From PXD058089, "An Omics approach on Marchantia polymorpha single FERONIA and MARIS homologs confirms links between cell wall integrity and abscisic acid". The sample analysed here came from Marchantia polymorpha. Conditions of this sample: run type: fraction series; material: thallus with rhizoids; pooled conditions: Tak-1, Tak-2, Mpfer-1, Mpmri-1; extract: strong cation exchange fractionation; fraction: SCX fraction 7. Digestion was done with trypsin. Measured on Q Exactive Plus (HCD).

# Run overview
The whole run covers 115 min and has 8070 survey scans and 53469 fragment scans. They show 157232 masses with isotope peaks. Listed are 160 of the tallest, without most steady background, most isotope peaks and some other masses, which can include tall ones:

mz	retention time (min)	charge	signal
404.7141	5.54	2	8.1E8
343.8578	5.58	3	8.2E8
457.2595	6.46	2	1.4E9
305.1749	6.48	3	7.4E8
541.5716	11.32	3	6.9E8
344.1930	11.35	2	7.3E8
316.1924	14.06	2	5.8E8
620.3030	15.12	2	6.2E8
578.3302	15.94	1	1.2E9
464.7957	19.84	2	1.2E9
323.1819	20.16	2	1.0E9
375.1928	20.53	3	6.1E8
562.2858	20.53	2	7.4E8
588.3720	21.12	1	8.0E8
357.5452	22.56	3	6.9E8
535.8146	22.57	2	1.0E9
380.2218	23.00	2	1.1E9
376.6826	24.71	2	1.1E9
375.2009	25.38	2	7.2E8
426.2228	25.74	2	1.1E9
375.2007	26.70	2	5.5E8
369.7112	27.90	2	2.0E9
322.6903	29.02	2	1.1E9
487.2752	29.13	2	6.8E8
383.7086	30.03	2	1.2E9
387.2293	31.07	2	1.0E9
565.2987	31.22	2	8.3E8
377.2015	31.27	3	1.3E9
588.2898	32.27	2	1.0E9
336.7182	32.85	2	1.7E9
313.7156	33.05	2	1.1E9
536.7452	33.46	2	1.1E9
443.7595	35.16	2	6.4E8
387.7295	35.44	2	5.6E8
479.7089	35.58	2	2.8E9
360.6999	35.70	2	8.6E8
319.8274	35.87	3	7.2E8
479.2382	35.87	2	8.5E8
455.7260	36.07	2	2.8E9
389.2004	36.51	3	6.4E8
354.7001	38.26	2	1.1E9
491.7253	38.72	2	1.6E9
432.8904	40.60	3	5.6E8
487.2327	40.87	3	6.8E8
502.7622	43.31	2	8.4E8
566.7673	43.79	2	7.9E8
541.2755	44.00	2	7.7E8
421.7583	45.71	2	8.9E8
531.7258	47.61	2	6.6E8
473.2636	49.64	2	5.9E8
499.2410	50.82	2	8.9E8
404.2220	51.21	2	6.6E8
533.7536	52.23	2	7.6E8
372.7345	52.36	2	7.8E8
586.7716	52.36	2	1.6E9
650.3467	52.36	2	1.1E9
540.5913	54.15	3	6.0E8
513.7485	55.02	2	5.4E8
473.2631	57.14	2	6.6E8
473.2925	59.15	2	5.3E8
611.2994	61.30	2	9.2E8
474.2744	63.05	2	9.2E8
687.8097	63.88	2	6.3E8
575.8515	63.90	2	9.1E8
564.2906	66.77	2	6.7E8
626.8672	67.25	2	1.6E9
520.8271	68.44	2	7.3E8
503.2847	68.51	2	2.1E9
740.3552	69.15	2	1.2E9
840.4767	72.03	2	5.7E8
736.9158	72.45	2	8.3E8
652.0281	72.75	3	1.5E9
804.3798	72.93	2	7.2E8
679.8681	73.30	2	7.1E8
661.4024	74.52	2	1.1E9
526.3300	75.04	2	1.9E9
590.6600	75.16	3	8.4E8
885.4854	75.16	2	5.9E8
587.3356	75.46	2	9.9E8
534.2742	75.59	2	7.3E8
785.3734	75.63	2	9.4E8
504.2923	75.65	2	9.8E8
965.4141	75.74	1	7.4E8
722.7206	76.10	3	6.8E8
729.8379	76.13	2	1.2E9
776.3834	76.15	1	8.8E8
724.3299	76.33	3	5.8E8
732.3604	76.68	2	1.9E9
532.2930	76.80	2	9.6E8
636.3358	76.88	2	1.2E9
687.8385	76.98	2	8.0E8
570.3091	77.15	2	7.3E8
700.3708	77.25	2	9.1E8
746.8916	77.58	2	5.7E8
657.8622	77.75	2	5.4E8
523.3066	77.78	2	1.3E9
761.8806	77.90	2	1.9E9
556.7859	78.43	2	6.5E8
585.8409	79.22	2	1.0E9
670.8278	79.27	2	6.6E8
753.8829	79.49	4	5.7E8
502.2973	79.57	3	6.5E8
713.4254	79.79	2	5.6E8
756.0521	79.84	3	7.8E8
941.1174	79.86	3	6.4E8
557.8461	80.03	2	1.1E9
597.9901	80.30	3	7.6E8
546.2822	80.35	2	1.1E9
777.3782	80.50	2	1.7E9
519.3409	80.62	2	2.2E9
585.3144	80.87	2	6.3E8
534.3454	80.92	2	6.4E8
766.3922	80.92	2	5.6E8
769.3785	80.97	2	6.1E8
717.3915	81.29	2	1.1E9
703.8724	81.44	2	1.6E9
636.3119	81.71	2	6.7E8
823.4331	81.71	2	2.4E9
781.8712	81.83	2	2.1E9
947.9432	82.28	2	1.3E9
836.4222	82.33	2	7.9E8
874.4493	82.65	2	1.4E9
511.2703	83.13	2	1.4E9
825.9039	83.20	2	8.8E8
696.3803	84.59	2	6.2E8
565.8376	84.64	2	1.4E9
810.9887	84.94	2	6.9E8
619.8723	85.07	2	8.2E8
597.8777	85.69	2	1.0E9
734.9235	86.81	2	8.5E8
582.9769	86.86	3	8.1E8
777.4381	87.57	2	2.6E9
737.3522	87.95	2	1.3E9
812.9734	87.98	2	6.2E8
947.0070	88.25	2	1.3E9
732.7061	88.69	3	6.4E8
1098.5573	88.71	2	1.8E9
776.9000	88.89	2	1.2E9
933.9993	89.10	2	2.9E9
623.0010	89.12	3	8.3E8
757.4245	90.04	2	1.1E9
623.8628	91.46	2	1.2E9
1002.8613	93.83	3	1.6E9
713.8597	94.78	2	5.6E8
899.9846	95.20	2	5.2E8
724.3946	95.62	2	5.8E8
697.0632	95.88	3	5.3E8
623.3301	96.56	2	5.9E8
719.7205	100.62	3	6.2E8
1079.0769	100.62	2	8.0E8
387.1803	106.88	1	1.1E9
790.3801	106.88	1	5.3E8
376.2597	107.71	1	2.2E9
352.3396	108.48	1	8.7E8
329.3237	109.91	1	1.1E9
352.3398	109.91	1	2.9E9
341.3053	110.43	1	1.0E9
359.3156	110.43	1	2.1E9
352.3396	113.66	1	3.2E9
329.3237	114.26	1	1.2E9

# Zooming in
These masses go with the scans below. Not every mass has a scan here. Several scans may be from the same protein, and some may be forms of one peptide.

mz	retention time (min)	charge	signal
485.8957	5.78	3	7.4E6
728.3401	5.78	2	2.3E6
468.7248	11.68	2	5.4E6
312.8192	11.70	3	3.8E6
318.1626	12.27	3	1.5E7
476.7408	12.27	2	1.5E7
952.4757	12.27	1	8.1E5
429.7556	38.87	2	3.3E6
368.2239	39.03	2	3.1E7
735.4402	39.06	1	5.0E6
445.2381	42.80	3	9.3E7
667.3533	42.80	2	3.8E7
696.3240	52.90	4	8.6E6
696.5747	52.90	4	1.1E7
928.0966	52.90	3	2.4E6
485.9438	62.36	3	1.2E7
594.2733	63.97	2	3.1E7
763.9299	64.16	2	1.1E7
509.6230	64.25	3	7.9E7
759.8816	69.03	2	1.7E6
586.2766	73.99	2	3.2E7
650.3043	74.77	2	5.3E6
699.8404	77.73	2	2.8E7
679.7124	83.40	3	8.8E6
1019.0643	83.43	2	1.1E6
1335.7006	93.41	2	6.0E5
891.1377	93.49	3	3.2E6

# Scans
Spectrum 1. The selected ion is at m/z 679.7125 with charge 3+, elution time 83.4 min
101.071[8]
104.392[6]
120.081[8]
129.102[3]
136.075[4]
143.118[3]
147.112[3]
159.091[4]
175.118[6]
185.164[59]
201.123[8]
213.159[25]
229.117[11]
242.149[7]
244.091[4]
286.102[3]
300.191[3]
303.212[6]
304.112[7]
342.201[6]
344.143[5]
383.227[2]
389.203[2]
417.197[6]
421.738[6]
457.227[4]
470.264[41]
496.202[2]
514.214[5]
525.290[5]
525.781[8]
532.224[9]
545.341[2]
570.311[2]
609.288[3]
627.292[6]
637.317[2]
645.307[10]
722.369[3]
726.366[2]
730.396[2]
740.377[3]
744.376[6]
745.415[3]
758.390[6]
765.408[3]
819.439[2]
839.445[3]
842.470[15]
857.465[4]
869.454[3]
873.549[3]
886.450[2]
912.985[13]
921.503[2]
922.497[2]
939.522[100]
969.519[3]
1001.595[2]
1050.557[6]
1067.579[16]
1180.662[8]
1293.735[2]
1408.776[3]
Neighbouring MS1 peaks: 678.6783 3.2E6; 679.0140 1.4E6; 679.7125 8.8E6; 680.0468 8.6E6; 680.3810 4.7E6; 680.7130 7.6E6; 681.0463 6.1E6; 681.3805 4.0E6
Call: VLSTDIDLLQPPAELEKR - confident, 99%
Protein: 40S ribosomal protein S27 (Mp_5g09510, A0AAF6BGL9)
What each peak is: 175.118 -> y1, 303.212 -> y2, 545.341 -> y4, 745.415 -> y6, 842.470 -> y7, 421.738 -> y7(2+), 939.522 -> y8, 470.264 -> y8(2+), 1067.579 -> y9, 1180.662 -> y10, 1293.735 -> y11, 1408.776 -> y12, 912.985 -> y16(2+), 969.519 -> y17(2+), 213.159 -> b2, 300.191 -> b3, 744.376 -> b7, 857.465 -> b8, 921.503 -> y8-18, 922.497 -> y8-17, 1050.557 -> y9-17, 525.290 -> y9-18(2+), 525.781 -> y9-17(2+), 383.227 -> b4-18, 726.366 -> b7-18, 839.445 -> b8-18, 185.164 -> a2, 201.123 -> internal LS, 229.117 -> internal DI, 242.149 -> internal LQ, 286.102 -> internal STD-18, 304.112 -> internal STD, 342.201 -> internal IDL, 344.143 -> internal DID, 417.197 -> internal LSTD, 457.227 -> internal DIDL, 637.317 -> internal PPAELE, 101.071 -> imm. Q

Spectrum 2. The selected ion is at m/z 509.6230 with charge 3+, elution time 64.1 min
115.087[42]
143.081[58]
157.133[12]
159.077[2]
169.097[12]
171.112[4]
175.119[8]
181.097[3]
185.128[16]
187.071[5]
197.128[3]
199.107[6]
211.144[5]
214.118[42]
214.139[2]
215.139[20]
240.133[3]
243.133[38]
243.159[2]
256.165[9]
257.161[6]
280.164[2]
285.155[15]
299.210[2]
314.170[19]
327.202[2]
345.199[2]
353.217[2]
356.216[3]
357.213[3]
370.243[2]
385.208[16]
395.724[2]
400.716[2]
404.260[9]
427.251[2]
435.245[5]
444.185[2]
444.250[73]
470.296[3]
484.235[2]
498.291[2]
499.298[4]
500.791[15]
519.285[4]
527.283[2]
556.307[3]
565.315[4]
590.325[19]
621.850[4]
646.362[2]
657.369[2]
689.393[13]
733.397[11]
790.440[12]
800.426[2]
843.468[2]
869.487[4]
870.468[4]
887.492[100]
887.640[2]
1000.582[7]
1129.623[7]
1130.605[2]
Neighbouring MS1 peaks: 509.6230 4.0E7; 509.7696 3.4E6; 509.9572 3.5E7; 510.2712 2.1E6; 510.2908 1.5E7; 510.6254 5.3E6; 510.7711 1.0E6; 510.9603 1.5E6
Call: AAAAIEIPTVADTKR - confident, 99%
Protein: Uncharacterized protein (AXG93_2912s1050, A0A176WIU7)
What each peak is: 175.119 -> y1, 404.260 -> y3, 519.285 -> y4, 590.325 -> y5, 689.393 -> y6, 345.199 -> y6(2+), 790.440 -> y7, 395.724 -> y7(2+), 887.492 -> y8, 444.250 -> y8(2+), 1000.582 -> y9, 500.791 -> y9(2+), 1129.623 -> y10, 565.315 -> y10(2+), 621.850 -> y11(2+), 657.369 -> y12(2+), 143.081 -> b2, 214.118 -> b3, 285.155 -> b4, 527.283 -> b6, 869.487 -> y8-18, 870.468 -> y8-17, 435.245 -> y8-18(2+), 556.307 -> y10-18(2+), 115.087 -> a2, 257.161 -> a4, 157.133 -> internal AI-28, 159.077 -> internal AD-28, 171.112 -> internal VA, 181.097 -> internal PT-18, 185.128 -> internal AI, 187.071 -> internal AD, 199.107 -> internal PT, 211.144 -> internal IP, 215.139 -> internal IE-28, 243.133 -> internal IE, 256.165 -> internal AAI, 314.170 -> internal AIE, 327.202 -> internal AAAI, 356.216 -> internal IEI, 385.208 -> internal AAIE, 427.251 -> internal AIEI

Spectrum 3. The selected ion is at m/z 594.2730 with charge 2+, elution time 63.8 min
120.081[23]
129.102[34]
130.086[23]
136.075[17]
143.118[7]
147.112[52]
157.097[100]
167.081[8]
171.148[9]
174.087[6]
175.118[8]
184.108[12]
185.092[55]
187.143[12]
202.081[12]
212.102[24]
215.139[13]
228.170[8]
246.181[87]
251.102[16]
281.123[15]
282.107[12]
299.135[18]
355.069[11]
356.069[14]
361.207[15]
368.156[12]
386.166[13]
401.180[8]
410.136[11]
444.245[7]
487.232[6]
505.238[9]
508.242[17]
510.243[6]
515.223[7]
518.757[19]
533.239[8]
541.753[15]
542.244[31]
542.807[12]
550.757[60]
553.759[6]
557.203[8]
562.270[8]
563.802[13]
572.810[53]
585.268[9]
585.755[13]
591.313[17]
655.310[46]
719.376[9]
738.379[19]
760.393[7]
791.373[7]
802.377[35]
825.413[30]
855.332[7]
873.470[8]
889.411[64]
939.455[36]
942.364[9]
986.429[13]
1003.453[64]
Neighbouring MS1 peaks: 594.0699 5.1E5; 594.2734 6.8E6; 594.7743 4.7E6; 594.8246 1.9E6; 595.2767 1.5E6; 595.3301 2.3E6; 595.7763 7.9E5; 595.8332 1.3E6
Call: SPNSFFM[Oxidation]DVK - confident, 99%
Protein: 40S ribosomal protein S27 (Mp_5g09510, A0AAF6BGL9)
What each peak is: 147.112 -> y1, 246.181 -> y2, 361.207 -> y3, 508.242 -> y4, 655.310 -> y5, 802.377 -> y6, 889.411 -> y7, 1003.453 -> y8, 550.757 -> y9(2+), 185.092 -> b2, 299.135 -> b3, 386.166 -> b4, 533.239 -> b5, 942.364 -> b8, 129.102 -> y1-18, 130.086 -> y1-17, 228.170 -> y2-18, 444.245 -> y4-64, 591.313 -> y5-64, 738.379 -> y6-64, 825.413 -> y7-64, 939.455 -> y8-64, 986.429 -> y8-17, 518.757 -> y9-64(2+), 541.753 -> y9-18(2+), 542.244 -> y9-17(2+), 167.081 -> b2-18, 281.123 -> b3-18, 282.107 -> b3-17, 368.156 -> b4-18, 515.223 -> b5-18, 157.097 -> a2, 505.238 -> a5, 562.270 -> p-64(2+), 585.268 -> p-18(2+), 585.755 -> p-17(2+), 174.087 -> internal NS-28, 184.108 -> internal PN-28, 202.081 -> internal NS, 212.102 -> internal PN, 410.136 -> internal FM[Oxidation]D, 557.203 -> internal FFM[Oxidation]D, 120.081 -> imm. F

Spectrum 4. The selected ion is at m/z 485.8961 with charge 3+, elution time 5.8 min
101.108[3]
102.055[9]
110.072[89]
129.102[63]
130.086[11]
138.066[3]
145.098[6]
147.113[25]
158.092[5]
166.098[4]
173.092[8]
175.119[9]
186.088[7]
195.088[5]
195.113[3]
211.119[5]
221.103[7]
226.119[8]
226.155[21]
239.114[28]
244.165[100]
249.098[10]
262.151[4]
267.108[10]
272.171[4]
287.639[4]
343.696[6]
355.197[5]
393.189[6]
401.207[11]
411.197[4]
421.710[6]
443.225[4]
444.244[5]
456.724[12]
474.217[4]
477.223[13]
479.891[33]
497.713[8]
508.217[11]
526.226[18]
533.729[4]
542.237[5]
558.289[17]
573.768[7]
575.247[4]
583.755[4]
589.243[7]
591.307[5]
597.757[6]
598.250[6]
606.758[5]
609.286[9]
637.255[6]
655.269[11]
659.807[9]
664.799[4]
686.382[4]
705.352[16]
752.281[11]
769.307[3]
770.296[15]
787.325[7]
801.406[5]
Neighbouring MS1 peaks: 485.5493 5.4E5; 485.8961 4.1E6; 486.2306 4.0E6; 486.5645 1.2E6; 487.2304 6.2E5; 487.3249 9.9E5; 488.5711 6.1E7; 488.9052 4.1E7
Call: HTATDEDKNAEPK - confident, 99%
Protein: Methyltransferase type 11 domain-containing protein (AXG93_3415s1110, A0A176WG25)
What each peak is: 147.113 -> y1, 244.165 -> y2, 444.244 -> y4, 558.289 -> y5, 686.382 -> y6, 343.696 -> y6(2+), 801.406 -> y7, 401.207 -> y7(2+), 573.768 -> y10(2+), 609.286 -> y11(2+), 659.807 -> y12(2+), 239.114 -> b2, 411.197 -> b4, 526.226 -> b5, 655.269 -> b6, 770.296 -> b7, 542.237 -> b10(2+), 606.758 -> b11(2+), 129.102 -> y1-18, 130.086 -> y1-17, 226.155 -> y2-18, 355.197 -> y3-18, 456.724 -> y8-18(2+), 221.103 -> b2-18, 393.189 -> b4-18, 508.217 -> b5-18, 637.255 -> b6-18, 752.281 -> b7-18, 497.713 -> b9-18(2+), 533.729 -> b10-17(2+), 597.757 -> b11-18(2+), 598.250 -> b11-17(2+), 211.119 -> a2, 479.891 -> p-18(3+), 145.098 -> internal TA-28, 158.092 -> internal NA-28, 173.092 -> internal TA, 186.088 -> internal NA, 443.225 -> internal KNAE, 101.108 -> imm. K, 102.055 -> imm. E, 110.072 -> imm. H

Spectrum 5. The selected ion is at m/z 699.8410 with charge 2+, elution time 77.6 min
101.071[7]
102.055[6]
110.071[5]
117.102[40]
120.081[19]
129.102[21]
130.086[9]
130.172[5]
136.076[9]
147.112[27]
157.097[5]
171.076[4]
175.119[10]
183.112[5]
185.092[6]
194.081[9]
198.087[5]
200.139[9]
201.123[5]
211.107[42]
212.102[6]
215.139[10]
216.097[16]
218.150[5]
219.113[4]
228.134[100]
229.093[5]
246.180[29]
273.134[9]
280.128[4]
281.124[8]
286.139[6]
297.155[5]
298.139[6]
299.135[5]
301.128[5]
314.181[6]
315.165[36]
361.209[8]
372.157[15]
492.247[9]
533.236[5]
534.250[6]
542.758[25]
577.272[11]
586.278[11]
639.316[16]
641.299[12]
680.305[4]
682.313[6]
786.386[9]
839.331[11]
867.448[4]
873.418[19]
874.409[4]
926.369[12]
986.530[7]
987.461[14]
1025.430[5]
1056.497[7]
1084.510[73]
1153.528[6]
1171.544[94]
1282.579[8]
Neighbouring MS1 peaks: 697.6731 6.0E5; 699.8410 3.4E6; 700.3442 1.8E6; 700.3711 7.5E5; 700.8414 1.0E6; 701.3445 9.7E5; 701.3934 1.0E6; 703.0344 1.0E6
Against scan 3, the neutral mass is about 211.14 Da heavier. Recurring here: that scan's y1, y2 and y3.
Call: VQSPNSFFMDVK - confident, 99%
Protein: 40S ribosomal protein S27 (Mp_5g09510, A0AAF6BGL9)
What each peak is: 147.112 -> y1, 246.180 -> y2, 361.209 -> y3, 492.247 -> y4, 639.316 -> y5, 786.386 -> y6, 873.418 -> y7, 987.461 -> y8, 1084.510 -> y9, 542.758 -> y9(2+), 1171.544 -> y10, 586.278 -> y10(2+), 228.134 -> b2, 315.165 -> b3, 129.102 -> y1-18, 130.086 -> y1-17, 534.250 -> y9-17(2+), 1153.528 -> y10-18, 577.272 -> y10-18(2+), 1282.579 -> y11-17, 641.299 -> y11-18(2+), 211.107 -> b2-17, 297.155 -> b3-18, 298.139 -> b3-17, 200.139 -> a2, 157.097 -> internal SP-28, 185.092 -> internal SP, 198.087 -> internal QS-18, 212.102 -> internal PN, 216.097 -> internal QS, 281.124 -> internal SPN-18, 299.135 -> internal SPN, 101.071 -> imm. Q, 120.081 -> imm. F

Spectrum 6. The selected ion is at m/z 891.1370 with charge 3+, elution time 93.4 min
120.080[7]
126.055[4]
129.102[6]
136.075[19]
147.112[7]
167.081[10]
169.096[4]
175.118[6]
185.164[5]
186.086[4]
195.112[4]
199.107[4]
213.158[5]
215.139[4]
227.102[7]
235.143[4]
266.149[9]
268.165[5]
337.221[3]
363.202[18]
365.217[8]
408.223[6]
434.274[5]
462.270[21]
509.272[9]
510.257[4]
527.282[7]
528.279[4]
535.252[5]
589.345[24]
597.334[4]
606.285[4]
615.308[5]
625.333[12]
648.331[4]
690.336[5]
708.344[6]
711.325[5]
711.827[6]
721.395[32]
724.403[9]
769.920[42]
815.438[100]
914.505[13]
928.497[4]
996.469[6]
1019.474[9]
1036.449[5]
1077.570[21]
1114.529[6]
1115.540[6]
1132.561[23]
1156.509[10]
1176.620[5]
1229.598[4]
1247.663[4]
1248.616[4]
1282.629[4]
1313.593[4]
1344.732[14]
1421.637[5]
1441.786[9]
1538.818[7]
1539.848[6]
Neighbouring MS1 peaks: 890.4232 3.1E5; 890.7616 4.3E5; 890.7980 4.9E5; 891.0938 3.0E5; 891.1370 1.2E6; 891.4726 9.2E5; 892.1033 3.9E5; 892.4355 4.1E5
Call: ELANVYSGGQLPPPAVYVPEPIFGR with an M+1 precursor - confident, 99%
Protein: Uncharacterized protein (MARPO_0137s0028, A0A2R6W725)
What each peak is: 175.118 -> y1, 589.345 -> y5, 815.438 -> y7, 408.223 -> y7(2+), 914.505 -> y8, 1077.570 -> y9, 1176.620 -> y10, 1247.663 -> y11, 1344.732 -> y12, 1441.786 -> y13, 721.395 -> y13(2+), 1538.818 -> y14, 769.920 -> y14(2+), 527.282 -> b5, 690.336 -> b6, 1019.474 -> b10, 1132.561 -> b11, 1229.598 -> b12, 509.272 -> b5-18, 510.257 -> b5-17, 1115.540 -> b11-17, 215.139 -> a2, 169.096 -> internal PA, 186.086 -> internal AN, 195.112 -> internal PP, 199.107 -> internal PE-28, 227.102 -> internal PE, 266.149 -> internal PPA, 268.165 -> internal PAV, 363.202 -> internal PPPA, 365.217 -> internal PPAV, 462.270 -> internal PPPAV, 528.279 -> internal PPAVY, 625.333 -> internal PPPAVY, 120.080 -> imm. F, 136.075 -> imm. Y

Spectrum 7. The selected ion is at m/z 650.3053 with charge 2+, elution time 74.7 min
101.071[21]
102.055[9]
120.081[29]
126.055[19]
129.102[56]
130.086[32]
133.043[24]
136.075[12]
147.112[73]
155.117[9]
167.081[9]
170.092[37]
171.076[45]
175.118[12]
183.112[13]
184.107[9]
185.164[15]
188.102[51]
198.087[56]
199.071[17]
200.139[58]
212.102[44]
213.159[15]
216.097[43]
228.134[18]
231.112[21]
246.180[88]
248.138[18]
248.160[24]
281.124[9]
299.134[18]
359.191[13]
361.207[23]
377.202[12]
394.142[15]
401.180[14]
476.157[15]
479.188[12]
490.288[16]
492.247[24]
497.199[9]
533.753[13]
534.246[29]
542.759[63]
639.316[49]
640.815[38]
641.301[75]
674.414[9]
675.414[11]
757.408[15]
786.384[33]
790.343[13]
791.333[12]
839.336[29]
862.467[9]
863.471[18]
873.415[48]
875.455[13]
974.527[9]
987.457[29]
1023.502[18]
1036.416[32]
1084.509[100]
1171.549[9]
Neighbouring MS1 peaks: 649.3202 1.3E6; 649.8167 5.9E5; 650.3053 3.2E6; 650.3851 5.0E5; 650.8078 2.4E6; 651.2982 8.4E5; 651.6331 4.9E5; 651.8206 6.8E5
Against scan 5, this peptide measures about 99.07 Da lighter. The peaks in common include that scan's y4, y5, y6, y7, y8, y9, y9(2+) and y10. Moved by the same mass: that scan's b3 to 216.097 (b2 here).
Call: QSPNSFFMDVK - confident, 99%
Protein: 40S ribosomal protein S27 (Mp_5g09510, A0AAF6BGL9)
What each peak is: 147.112 -> y1, 246.180 -> y2, 361.207 -> y3, 492.247 -> y4, 639.316 -> y5, 786.384 -> y6, 873.415 -> y7, 987.457 -> y8, 1084.509 -> y9, 542.759 -> y9(2+), 1171.549 -> y10, 216.097 -> b2, 129.102 -> y1-18, 130.086 -> y1-17, 533.753 -> y9-18(2+), 534.246 -> y9-17(2+), 198.087 -> b2-18, 199.071 -> b2-17, 497.199 -> b5-17, 790.343 -> b7-18, 791.333 -> b7-17, 1036.416 -> b9-18, 101.071 -> a1, 188.102 -> a2, 641.301 -> p-18(2+), 184.107 -> internal PN-28, 212.102 -> internal PN, 281.124 -> internal SPN-18, 299.134 -> internal SPN, 394.142 -> internal FMD, 120.081 -> imm. F

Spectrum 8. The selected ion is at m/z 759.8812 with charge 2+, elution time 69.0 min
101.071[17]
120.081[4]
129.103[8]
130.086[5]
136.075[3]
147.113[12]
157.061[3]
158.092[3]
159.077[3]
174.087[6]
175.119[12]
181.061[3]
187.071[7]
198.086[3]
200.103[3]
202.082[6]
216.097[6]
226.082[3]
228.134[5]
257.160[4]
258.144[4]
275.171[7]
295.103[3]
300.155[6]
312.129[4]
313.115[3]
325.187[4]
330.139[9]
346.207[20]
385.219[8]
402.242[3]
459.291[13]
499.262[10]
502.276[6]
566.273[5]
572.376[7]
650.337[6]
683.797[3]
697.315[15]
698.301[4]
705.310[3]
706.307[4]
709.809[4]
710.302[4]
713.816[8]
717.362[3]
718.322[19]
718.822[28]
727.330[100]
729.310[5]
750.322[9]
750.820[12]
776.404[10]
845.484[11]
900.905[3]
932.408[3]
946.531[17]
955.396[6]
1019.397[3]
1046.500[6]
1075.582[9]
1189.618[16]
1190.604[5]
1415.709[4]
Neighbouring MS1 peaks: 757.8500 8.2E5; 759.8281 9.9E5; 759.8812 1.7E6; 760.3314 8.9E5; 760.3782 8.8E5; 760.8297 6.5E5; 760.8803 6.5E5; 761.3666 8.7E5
Call: NSQNETSWLLAQK - confident, 99%
Protein: VPS9 domain-containing protein (AXG93_4875s1520, A0A176WQ45)
What each peak is: 147.113 -> y1, 275.171 -> y2, 346.207 -> y3, 459.291 -> y4, 572.376 -> y5, 845.484 -> y7, 946.531 -> y8, 1075.582 -> y9, 1189.618 -> y10, 202.082 -> b2, 330.139 -> b3, 129.103 -> y1-18, 130.086 -> y1-17, 257.160 -> y2-18, 258.144 -> y2-17, 650.337 -> y11-18(2+), 312.129 -> b3-18, 313.115 -> b3-17, 174.087 -> a2, 101.071 -> imm. Q

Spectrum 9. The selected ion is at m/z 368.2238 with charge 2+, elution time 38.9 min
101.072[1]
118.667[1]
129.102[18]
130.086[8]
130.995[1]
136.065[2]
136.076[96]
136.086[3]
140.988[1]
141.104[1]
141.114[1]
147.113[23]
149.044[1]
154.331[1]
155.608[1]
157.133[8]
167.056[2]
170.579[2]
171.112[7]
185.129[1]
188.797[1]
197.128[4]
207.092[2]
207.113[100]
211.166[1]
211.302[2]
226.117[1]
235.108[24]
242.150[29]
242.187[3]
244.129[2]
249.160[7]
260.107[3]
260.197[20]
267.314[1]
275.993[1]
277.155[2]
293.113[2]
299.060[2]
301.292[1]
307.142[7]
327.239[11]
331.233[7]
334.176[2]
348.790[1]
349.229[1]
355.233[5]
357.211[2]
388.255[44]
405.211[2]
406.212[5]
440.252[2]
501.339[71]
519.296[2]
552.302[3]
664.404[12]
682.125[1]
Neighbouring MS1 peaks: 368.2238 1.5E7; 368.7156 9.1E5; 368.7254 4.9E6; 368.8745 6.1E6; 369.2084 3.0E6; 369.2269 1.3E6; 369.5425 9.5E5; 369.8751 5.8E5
Call: AYIGALK - confident, 99%
Protein: Uncharacterized protein (AXG93_2912s1050, A0A176WIU7)
What each peak is: 147.113 -> y1, 260.197 -> y2, 331.233 -> y3, 388.255 -> y4, 501.339 -> y5, 664.404 -> y6, 235.108 -> b2, 405.211 -> b4, 129.102 -> y1-18, 130.086 -> y1-17, 242.187 -> y2-18, 207.113 -> a2, 157.133 -> internal AL-28, 171.112 -> internal IG, 185.129 -> internal AL, 242.150 -> internal IGA, 249.160 -> internal YI-28, 277.155 -> internal YI, 334.176 -> internal YIG, 355.233 -> internal IGAL, 136.076 -> imm. Y

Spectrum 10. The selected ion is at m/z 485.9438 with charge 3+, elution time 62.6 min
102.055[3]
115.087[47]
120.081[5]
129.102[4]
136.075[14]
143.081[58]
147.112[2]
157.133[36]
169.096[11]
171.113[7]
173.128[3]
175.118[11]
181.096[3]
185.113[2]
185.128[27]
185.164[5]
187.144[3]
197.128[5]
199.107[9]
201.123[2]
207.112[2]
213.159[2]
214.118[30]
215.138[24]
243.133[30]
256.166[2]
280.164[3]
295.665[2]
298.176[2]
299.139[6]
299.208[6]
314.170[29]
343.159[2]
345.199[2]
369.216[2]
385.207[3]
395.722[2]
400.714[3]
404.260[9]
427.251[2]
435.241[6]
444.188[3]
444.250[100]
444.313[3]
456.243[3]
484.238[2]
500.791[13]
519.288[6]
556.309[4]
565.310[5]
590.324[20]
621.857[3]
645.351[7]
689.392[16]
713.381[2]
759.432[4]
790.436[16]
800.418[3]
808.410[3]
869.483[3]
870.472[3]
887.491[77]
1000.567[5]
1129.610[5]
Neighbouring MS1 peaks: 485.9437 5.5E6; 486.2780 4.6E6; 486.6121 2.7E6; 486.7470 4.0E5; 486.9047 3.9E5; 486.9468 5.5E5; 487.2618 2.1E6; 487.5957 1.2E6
Compared with scan 2, this peptide measures about 71.04 Da lighter. The peaks in common include that scan's y7(2+), y8, y8(2+), y9, y9(2+), y10, y10(2+) and y11(2+). Shifted by that mass: that scan's b6 to 456.243 (b5 here).
Call: AAAIEIPTVADTKR - confident, 99%
Protein: Uncharacterized protein (AXG93_2912s1050, A0A176WIU7)
What each peak is: 175.118 -> y1, 404.260 -> y3, 519.288 -> y4, 590.324 -> y5, 295.665 -> y5(2+), 689.392 -> y6, 345.199 -> y6(2+), 790.436 -> y7, 395.722 -> y7(2+), 887.491 -> y8, 444.250 -> y8(2+), 1000.567 -> y9, 500.791 -> y9(2+), 1129.610 -> y10, 565.310 -> y10(2+), 621.857 -> y11(2+), 143.081 -> b2, 214.118 -> b3, 456.243 -> b5, 869.483 -> y8-18, 870.472 -> y8-17, 435.241 -> y8-18(2+), 556.309 -> y10-18(2+), 115.087 -> a2, 157.133 -> internal AI-28, 171.113 -> internal VA, 173.128 -> internal TV-28, 181.096 -> internal PT-18, 185.128 -> internal AI, 199.107 -> internal PT, 201.123 -> internal TV, 215.138 -> internal IE-28, 243.133 -> internal IE, 256.166 -> internal AAI, 280.164 -> internal PTV-18, 298.176 -> internal PTV, 314.170 -> internal AIE, 385.207 -> internal AAIE, 427.251 -> internal AIEI, 484.238 -> internal PTVAD, 102.055 -> imm. E

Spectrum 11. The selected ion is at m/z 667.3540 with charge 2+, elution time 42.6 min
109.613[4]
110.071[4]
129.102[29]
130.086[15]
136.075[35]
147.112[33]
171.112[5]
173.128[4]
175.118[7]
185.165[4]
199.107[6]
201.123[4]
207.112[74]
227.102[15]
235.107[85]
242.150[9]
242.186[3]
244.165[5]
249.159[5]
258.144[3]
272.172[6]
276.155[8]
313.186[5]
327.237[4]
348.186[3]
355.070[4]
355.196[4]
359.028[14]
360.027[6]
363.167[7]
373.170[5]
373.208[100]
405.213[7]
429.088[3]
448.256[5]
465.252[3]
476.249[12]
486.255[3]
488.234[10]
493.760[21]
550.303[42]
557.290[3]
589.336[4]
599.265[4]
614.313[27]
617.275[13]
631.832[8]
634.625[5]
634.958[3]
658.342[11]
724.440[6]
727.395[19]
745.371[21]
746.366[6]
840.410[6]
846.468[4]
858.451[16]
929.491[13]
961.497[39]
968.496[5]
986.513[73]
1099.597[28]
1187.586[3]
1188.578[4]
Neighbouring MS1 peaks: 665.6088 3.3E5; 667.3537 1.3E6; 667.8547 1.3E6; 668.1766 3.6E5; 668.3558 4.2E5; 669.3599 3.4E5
Compared with scan 9, this peptide measures about 598.26 Da heavier. Recurring here: scan 9's b2, b4 and y1. Shifted by that mass: that scan's y2 to 858.451 (y7 here), y3 to 929.491 (y8 here), y4 to 986.513 (y9 here), y5 to 1099.597 (y10 here).
Call: AYIGALKEDPEK - confident, 99%
Protein: Uncharacterized protein (AXG93_2912s1050, A0A176WIU7)
What each peak is: 147.112 -> y1, 276.155 -> y2, 373.208 -> y3, 488.234 -> y4, 617.275 -> y5, 745.371 -> y6, 858.451 -> y7, 929.491 -> y8, 465.252 -> y8(2+), 986.513 -> y9, 493.760 -> y9(2+), 1099.597 -> y10, 550.303 -> y10(2+), 631.832 -> y11(2+), 235.107 -> b2, 405.213 -> b4, 476.249 -> b5, 589.336 -> b6, 846.468 -> b8, 961.497 -> b9, 1187.586 -> b11, 129.102 -> y1-18, 130.086 -> y1-17, 258.144 -> y2-18, 355.196 -> y3-18, 599.265 -> y5-18, 968.496 -> y9-18, 207.112 -> a2, 448.256 -> a5, 658.342 -> p-18(2+), 171.112 -> internal IG, 199.107 -> internal PE-28, 227.102 -> internal PE, 242.150 -> internal IGA, 242.186 -> internal LK, 373.170 -> internal KED, 486.255 -> internal LKED, 136.075 -> imm. Y

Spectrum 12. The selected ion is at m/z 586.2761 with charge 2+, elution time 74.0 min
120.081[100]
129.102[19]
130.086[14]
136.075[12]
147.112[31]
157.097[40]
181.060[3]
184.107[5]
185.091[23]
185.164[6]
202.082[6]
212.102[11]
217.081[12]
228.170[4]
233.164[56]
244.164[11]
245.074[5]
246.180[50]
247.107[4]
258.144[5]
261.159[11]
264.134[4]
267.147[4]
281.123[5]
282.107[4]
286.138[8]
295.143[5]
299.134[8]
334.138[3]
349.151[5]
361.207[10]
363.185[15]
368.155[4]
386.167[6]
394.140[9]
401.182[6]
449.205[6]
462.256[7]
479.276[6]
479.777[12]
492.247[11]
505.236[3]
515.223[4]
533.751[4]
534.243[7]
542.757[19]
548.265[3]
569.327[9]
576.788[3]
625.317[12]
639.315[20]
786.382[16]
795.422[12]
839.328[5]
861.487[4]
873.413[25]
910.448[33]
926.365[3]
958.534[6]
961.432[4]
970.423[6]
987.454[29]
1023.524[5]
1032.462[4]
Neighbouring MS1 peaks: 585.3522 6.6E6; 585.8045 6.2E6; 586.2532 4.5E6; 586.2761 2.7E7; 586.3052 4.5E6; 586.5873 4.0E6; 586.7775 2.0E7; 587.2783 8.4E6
Compared with scan 3, this peptide measures about 15.99 Da lighter. Recurring here: that scan's b2, b3, b4, y1, y2 and y3. Moved by the same mass: that scan's b8 to 926.365, y4 to 492.247, y5 to 639.315, y6 to 786.382, y7 to 873.413.
Call: SPNSFFMDVK - confident, 99%
Protein: 40S ribosomal protein S27 (Mp_5g09510, A0AAF6BGL9)
What each peak is: 147.112 -> y1, 246.180 -> y2, 361.207 -> y3, 492.247 -> y4, 639.315 -> y5, 786.382 -> y6, 873.413 -> y7, 987.454 -> y8, 542.757 -> y9(2+), 185.091 -> b2, 299.134 -> b3, 386.167 -> b4, 926.365 -> b8, 129.102 -> y1-18, 130.086 -> y1-17, 228.170 -> y2-18, 970.423 -> y8-17, 533.751 -> y9-18(2+), 534.243 -> y9-17(2+), 281.123 -> b3-18, 282.107 -> b3-17, 368.155 -> b4-18, 515.223 -> b5-18, 157.097 -> a2, 184.107 -> internal PN-28, 202.082 -> internal NS, 212.102 -> internal PN, 267.147 -> internal FF-28, 295.143 -> internal FF, 349.151 -> internal NSF, 394.140 -> internal FMD, 120.081 -> imm. F

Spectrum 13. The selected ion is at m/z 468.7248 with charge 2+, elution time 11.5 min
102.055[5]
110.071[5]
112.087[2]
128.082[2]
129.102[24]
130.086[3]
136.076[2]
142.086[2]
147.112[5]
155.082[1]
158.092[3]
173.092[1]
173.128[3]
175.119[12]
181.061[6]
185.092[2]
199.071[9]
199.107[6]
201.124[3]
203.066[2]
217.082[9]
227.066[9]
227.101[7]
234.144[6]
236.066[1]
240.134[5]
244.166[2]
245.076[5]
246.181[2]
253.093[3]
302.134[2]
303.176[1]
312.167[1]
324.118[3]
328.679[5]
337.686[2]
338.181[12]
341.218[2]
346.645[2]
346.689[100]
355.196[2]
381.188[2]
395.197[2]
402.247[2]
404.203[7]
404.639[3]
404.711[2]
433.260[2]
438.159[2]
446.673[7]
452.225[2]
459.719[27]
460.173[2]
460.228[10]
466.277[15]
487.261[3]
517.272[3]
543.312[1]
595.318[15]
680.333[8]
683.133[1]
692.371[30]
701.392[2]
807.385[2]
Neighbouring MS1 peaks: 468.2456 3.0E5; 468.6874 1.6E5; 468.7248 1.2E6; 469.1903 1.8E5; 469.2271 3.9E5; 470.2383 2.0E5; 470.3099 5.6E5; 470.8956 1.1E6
Call: EDPEKYR - confident, 99%
Protein: Uncharacterized protein (AXG93_2912s1050, A0A176WIU7)
What each peak is: 175.119 -> y1, 338.181 -> y2, 466.277 -> y3, 595.318 -> y4, 692.371 -> y5, 346.689 -> y5(2+), 404.203 -> y6(2+), 245.076 -> b2, 158.092 -> y1-17, 337.686 -> y5-18(2+), 395.197 -> y6-18(2+), 227.066 -> b2-18, 324.118 -> b3-18, 102.055 -> a1, 217.082 -> a2, 459.719 -> p-18(2+), 199.107 -> internal PE-28, 227.101 -> internal PE, 355.196 -> internal PEK, 112.087 -> imm. R-17, 136.076 -> imm. Y

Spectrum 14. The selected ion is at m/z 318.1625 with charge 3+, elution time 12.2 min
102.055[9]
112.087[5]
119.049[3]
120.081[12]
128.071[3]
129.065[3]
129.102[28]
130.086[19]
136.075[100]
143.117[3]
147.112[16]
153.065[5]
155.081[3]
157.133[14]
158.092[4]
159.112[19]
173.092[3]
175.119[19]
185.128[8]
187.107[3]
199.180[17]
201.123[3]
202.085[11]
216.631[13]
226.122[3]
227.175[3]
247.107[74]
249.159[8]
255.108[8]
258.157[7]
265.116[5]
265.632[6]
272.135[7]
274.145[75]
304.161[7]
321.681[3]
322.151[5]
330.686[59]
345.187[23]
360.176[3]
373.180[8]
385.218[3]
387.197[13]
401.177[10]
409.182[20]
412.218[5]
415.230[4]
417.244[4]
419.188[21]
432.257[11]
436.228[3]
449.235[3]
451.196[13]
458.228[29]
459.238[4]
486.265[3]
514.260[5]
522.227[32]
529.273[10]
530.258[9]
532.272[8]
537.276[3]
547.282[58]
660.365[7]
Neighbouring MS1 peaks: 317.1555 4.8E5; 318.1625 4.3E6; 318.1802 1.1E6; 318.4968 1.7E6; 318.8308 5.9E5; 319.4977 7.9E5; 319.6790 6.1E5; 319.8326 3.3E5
Call: EYIDREK - confident, 99%
Protein: Uncharacterized protein (AXG93_2912s1050, A0A176WIU7)
What each peak is: 147.112 -> y1, 432.257 -> y3, 216.631 -> y3(2+), 547.282 -> y4, 274.145 -> y4(2+), 660.365 -> y5, 330.686 -> y5(2+), 412.218 -> y6(2+), 129.102 -> y1-18, 130.086 -> y1-17, 415.230 -> y3-17, 529.273 -> y4-18, 530.258 -> y4-17, 265.632 -> y4-17(2+), 321.681 -> y5-18(2+), 102.055 -> a1, 265.116 -> a2, 272.135 -> internal DR, 385.218 -> internal IDR, 401.177 -> internal DRE, 514.260 -> internal IDRE, 112.087 -> imm. R-17, 136.075 -> imm. Y

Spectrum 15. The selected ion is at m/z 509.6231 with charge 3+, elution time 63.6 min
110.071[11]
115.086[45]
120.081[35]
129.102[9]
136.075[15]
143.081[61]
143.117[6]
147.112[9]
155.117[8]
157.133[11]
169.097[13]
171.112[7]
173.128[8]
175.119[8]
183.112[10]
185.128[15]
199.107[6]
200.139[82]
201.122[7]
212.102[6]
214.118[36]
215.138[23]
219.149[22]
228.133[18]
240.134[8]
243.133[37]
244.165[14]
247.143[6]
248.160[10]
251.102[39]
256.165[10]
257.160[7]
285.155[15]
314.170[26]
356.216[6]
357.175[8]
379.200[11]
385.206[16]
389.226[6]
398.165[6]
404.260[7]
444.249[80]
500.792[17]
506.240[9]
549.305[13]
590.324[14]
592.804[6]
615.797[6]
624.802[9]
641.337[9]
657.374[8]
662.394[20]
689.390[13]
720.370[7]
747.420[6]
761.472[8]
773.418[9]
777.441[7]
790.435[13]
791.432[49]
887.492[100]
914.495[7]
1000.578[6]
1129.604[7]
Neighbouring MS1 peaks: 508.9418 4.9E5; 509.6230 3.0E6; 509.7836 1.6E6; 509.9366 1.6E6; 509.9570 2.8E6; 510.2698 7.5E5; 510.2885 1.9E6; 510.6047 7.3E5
The same precursor as scan 2. Shared peaks include scan 2's y5, y6, y7, y8, y8(2+), y9, y9(2+) and y12(2+).
Call: AAAAIEIPTVADTKR - confident, 99%
Protein: Uncharacterized protein (AXG93_2912s1050, A0A176WIU7)
What each peak is: 175.119 -> y1, 404.260 -> y3, 590.324 -> y5, 689.390 -> y6, 790.435 -> y7, 887.492 -> y8, 444.249 -> y8(2+), 1000.578 -> y9, 500.792 -> y9(2+), 657.374 -> y12(2+), 143.081 -> b2, 214.118 -> b3, 285.155 -> b4, 773.418 -> y7-17, 115.086 -> a2, 257.160 -> a4, 256.165 -> internal AAI, 314.170 -> internal AIE, 356.216 -> internal IEI, 385.206 -> internal AAIE

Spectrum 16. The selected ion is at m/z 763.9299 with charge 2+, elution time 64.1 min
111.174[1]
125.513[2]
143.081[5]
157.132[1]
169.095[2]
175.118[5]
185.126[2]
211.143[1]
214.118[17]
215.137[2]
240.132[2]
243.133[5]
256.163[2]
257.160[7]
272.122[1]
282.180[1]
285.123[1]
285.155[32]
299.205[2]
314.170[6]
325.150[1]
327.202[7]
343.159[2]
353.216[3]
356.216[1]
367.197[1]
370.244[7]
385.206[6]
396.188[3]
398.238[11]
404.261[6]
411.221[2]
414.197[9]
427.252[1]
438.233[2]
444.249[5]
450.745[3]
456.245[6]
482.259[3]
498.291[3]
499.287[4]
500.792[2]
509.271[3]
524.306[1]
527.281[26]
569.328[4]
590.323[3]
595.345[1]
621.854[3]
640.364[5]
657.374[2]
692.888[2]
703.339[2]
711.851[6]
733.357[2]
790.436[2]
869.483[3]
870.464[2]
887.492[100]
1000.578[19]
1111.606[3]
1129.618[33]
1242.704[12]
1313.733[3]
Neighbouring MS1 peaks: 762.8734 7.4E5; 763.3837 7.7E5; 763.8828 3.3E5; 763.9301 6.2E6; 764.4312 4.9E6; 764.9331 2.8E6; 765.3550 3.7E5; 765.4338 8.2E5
The same neutral mass as scan 2, at another charge and at about the same time. Recurring here: scan 2's y7, y8, y8(2+), y9, y9(2+), y10, y11(2+) and y12(2+).
Call: AAAAIEIPTVADTKR - confident, 99%
Protein: Uncharacterized protein (AXG93_2912s1050, A0A176WIU7)
What each peak is: 175.118 -> y1, 404.261 -> y3, 590.323 -> y5, 790.436 -> y7, 887.492 -> y8, 444.249 -> y8(2+), 1000.578 -> y9, 500.792 -> y9(2+), 1129.618 -> y10, 1242.704 -> y11, 621.854 -> y11(2+), 1313.733 -> y12, 657.374 -> y12(2+), 692.888 -> y13(2+), 143.081 -> b2, 214.118 -> b3, 285.155 -> b4, 398.238 -> b5, 527.281 -> b6, 640.364 -> b7, 869.483 -> y8-18, 870.464 -> y8-17, 1111.606 -> y10-18, 509.271 -> b6-18, 257.160 -> a4, 370.244 -> a5, 499.287 -> a6, 157.132 -> internal AI-28, 185.126 -> internal AI, 211.143 -> internal IP, 215.137 -> internal IE-28, 243.133 -> internal IE, 256.163 -> internal AAI, 314.170 -> internal AIE, 327.202 -> internal AAAI, 356.216 -> internal IEI, 385.206 -> internal AAIE, 427.252 -> internal AIEI

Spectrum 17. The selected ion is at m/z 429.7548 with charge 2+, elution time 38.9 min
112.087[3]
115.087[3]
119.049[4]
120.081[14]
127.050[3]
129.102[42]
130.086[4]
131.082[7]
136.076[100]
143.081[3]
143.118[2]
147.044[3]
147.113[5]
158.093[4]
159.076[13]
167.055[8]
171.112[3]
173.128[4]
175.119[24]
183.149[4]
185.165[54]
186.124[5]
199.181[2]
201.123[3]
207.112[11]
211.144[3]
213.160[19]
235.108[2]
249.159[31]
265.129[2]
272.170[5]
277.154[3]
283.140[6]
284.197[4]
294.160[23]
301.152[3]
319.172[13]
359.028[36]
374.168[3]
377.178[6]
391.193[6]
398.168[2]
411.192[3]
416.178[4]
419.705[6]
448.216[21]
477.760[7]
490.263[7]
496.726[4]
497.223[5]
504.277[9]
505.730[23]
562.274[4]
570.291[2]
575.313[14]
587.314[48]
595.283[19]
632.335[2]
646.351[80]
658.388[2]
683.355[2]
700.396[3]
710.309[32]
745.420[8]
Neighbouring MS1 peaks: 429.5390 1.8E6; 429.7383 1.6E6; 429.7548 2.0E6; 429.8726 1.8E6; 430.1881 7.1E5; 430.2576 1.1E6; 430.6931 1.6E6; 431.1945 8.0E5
Call: LVAALSER - confident, 99%
Protein: Uncharacterized protein (MARPO_0137s0028, A0A2R6W725)
What each peak is: 175.119 -> y1, 391.193 -> y3, 504.277 -> y4, 575.313 -> y5, 646.351 -> y6, 745.420 -> y7, 213.160 -> b2, 284.197 -> b3, 158.093 -> y1-17, 374.168 -> y3-17, 185.165 -> a2, 112.087 -> imm. R-17
Likely interfering peptide: SALPLSDR, charge 2, m/z 429.74; its peaks: 159.076 -> b2, 377.178 -> y3, 490.263 -> y4, 587.314 -> y5, 700.396 -> y6

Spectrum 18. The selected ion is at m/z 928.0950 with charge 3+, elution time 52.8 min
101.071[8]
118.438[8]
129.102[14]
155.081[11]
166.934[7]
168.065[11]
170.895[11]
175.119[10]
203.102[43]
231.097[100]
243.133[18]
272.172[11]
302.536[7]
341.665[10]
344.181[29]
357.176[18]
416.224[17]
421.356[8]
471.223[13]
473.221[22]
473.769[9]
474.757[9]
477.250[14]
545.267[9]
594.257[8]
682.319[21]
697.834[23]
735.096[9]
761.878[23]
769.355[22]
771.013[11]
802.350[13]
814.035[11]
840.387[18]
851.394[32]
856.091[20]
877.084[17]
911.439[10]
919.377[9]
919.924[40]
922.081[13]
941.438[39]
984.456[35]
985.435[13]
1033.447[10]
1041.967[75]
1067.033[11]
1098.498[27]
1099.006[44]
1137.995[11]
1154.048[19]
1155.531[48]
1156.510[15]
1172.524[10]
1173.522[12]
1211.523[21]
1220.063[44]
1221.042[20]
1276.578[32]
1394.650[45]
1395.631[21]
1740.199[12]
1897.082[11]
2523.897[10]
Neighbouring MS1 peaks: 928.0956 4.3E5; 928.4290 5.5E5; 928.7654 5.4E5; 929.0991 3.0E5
Call: TELENLDESNDKPNEITASHEGSPR - confident, 99%
Protein: VPS9 domain-containing protein (AXG93_4875s1520, A0A176WQ45)
What each peak is: 175.119 -> y1, 272.172 -> y2, 416.224 -> y4, 545.267 -> y5, 682.319 -> y6, 341.665 -> y6(2+), 769.355 -> y7, 840.387 -> y8, 941.438 -> y9, 471.223 -> y9(2+), 1394.650 -> y13, 697.834 -> y13(2+), 761.878 -> y14(2+), 919.924 -> y17(2+), 984.456 -> y18(2+), 1041.967 -> y19(2+), 1098.498 -> y20(2+), 1155.531 -> y21(2+), 1220.063 -> y22(2+), 1276.578 -> y23(2+), 851.394 -> y23(3+), 231.097 -> b2, 344.181 -> b3, 473.221 -> b4, 1033.447 -> y19-17(2+), 1211.523 -> y22-17(2+), 203.102 -> a2, 922.081 -> p-18(3+), 243.133 -> internal EL, 357.176 -> internal LEN, 1099.006 -> y20(2+) iso1

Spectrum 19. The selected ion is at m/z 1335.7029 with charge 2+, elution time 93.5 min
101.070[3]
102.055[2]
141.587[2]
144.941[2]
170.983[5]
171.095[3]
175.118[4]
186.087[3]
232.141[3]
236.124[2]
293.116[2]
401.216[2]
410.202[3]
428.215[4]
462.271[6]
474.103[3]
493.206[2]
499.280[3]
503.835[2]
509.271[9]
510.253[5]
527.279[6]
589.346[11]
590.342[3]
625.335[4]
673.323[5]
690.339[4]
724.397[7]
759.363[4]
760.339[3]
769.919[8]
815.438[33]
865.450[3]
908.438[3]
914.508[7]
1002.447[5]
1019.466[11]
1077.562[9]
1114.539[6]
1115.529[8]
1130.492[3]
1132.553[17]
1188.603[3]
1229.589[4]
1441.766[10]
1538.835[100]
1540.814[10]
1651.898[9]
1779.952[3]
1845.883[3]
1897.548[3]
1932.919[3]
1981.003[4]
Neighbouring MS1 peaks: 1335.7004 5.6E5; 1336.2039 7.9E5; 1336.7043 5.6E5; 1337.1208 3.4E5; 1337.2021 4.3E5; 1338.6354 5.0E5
Call: ELANVYSGGQLPPPAVYVPEPIFGR - confident, 99%
Protein: Uncharacterized protein (MARPO_0137s0028, A0A2R6W725)
What each peak is: 175.118 -> y1, 232.141 -> y2, 589.346 -> y5, 815.438 -> y7, 914.508 -> y8, 1077.562 -> y9, 1441.766 -> y13, 1538.835 -> y14, 769.919 -> y14(2+), 1651.898 -> y15, 1779.952 -> y16, 428.215 -> b4, 527.279 -> b5, 690.339 -> b6, 1019.466 -> b10, 1132.553 -> b11, 1229.589 -> b12, 410.202 -> b4-18, 509.271 -> b5-18, 510.253 -> b5-17, 673.323 -> b6-17, 759.363 -> b7-18, 760.339 -> b7-17, 1002.447 -> b10-17, 1114.539 -> b11-18, 1115.529 -> b11-17, 102.055 -> a1, 186.087 -> internal AN, 462.271 -> internal PPPAV, 625.335 -> internal PPPAVY, 101.070 -> imm. Q

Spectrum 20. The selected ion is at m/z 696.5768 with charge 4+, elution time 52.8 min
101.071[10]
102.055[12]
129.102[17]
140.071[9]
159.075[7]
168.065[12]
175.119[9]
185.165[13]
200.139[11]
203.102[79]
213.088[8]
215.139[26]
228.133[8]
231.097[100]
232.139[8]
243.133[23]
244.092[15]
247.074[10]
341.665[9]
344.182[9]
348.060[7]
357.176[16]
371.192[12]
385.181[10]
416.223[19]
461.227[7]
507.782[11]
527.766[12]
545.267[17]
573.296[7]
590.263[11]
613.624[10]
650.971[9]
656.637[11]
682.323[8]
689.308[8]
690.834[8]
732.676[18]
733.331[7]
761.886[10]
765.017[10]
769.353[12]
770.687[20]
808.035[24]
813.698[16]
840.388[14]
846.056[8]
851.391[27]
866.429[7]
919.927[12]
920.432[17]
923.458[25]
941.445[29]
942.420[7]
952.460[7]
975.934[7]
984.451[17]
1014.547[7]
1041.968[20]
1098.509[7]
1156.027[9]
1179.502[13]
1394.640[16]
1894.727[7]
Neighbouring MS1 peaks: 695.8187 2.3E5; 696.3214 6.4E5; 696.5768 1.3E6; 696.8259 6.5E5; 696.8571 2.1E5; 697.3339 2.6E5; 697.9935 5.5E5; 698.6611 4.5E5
Call: TELENLDESNDKPNEITASHEGSPR with an M+1 precursor - confident, 98%
Protein: VPS9 domain-containing protein (AXG93_4875s1520, A0A176WQ45)
What each peak is: 175.119 -> y1, 416.223 -> y4, 545.267 -> y5, 682.323 -> y6, 341.665 -> y6(2+), 769.353 -> y7, 385.181 -> y7(2+), 840.388 -> y8, 941.445 -> y9, 527.766 -> y10(2+), 1394.640 -> y13, 761.886 -> y14(2+), 919.927 -> y17(2+), 613.624 -> y17(3+), 984.451 -> y18(2+), 656.637 -> y18(3+), 1041.968 -> y19(2+), 1098.509 -> y20(2+), 732.676 -> y20(3+), 770.687 -> y21(3+), 813.698 -> y22(3+), 851.391 -> y23(3+), 231.097 -> b2, 344.182 -> b3, 975.934 -> y18-17(2+), 213.088 -> b2-18, 203.102 -> a2, 159.075 -> internal AS, 200.139 -> internal NL-28, 215.139 -> internal IT, 228.133 -> internal NL, 243.133 -> internal EL, 244.092 -> internal EN, 357.176 -> internal LEN, 102.055 -> imm. E, 920.432 -> y17(2+) iso1

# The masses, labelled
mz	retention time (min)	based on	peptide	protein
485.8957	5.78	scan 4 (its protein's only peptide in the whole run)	HTATDEDKNAEPK	Methyltransferase type 11 domain-containing protein (A0A176WG25) (rests on one peptide)
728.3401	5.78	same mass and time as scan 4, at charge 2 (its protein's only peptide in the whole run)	HTATDEDKNAEPK	Methyltransferase type 11 domain-containing protein (A0A176WG25) (rests on one peptide)
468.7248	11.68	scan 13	EDPEKYR	Uncharacterized protein (A0A176WIU7)
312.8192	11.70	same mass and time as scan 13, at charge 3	EDPEKYR	Uncharacterized protein (A0A176WIU7)
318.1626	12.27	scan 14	EYIDREK	Uncharacterized protein (A0A176WIU7)
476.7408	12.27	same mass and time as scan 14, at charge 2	EYIDREK	Uncharacterized protein (A0A176WIU7)
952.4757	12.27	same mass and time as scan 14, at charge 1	EYIDREK	Uncharacterized protein (A0A176WIU7)
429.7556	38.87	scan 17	LVAALSER	Uncharacterized protein (A0A2R6W725)
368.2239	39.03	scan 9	AYIGALK	Uncharacterized protein (A0A176WIU7)
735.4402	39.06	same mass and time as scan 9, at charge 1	AYIGALK	Uncharacterized protein (A0A176WIU7)
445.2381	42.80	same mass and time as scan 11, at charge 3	AYIGALKEDPEK	Uncharacterized protein (A0A176WIU7)
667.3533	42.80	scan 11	AYIGALKEDPEK	Uncharacterized protein (A0A176WIU7)
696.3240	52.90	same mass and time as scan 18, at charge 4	TELENLDESNDKPNEITASHEGSPR	VPS9 domain-containing protein (A0A176WQ45)
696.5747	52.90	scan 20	TELENLDESNDKPNEITASHEGSPR with an M+1 precursor	VPS9 domain-containing protein (A0A176WQ45)
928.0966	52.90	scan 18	TELENLDESNDKPNEITASHEGSPR	VPS9 domain-containing protein (A0A176WQ45)
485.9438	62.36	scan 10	AAAIEIPTVADTKR	Uncharacterized protein (A0A176WIU7)
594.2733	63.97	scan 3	SPNSFFM[Oxidation]DVK	40S ribosomal protein S27 (A0AAF6BGL9)
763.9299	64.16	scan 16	AAAAIEIPTVADTKR	Uncharacterized protein (A0A176WIU7)
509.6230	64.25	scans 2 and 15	AAAAIEIPTVADTKR	Uncharacterized protein (A0A176WIU7)
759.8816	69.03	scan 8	NSQNETSWLLAQK	VPS9 domain-containing protein (A0A176WQ45)
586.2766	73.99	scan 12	SPNSFFMDVK	40S ribosomal protein S27 (A0AAF6BGL9)
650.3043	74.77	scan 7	QSPNSFFMDVK	40S ribosomal protein S27 (A0AAF6BGL9)
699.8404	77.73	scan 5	VQSPNSFFMDVK	40S ribosomal protein S27 (A0AAF6BGL9)
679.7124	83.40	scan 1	VLSTDIDLLQPPAELEKR	40S ribosomal protein S27 (A0AAF6BGL9)
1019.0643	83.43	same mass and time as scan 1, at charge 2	VLSTDIDLLQPPAELEKR	40S ribosomal protein S27 (A0AAF6BGL9)
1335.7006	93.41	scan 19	ELANVYSGGQLPPPAVYVPEPIFGR	Uncharacterized protein (A0A2R6W725)
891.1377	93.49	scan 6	ELANVYSGGQLPPPAVYVPEPIFGR with an M+1 precursor	Uncharacterized protein (A0A2R6W725)

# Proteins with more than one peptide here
- Scans 1, 3, 5, 7 and 12: 4 peptides of 40S ribosomal protein S27 (Mp_5g09510, A0AAF6BGL9). These scans cover residues 2-19 and 27-38 of its 86 residues.
- Scans 2, 9, 10, 11, 13, 14, 15 and 16: 6 peptides of Uncharacterized protein (AXG93_2912s1050, A0A176WIU7). These scans cover residues 69-83, 150-163 and 268-274 of its 299 residues.
- Scans 6, 17 and 19: 2 peptides of Uncharacterized protein (MARPO_0137s0028, A0A2R6W725). These scans cover residues 37-61 and 82-89 of its 91 residues.
- Scans 8, 18 and 20: 2 peptides of VPS9 domain-containing protein (AXG93_4875s1520, A0A176WQ45). These scans cover residues 135-147 and 569-593 of its 605 residues.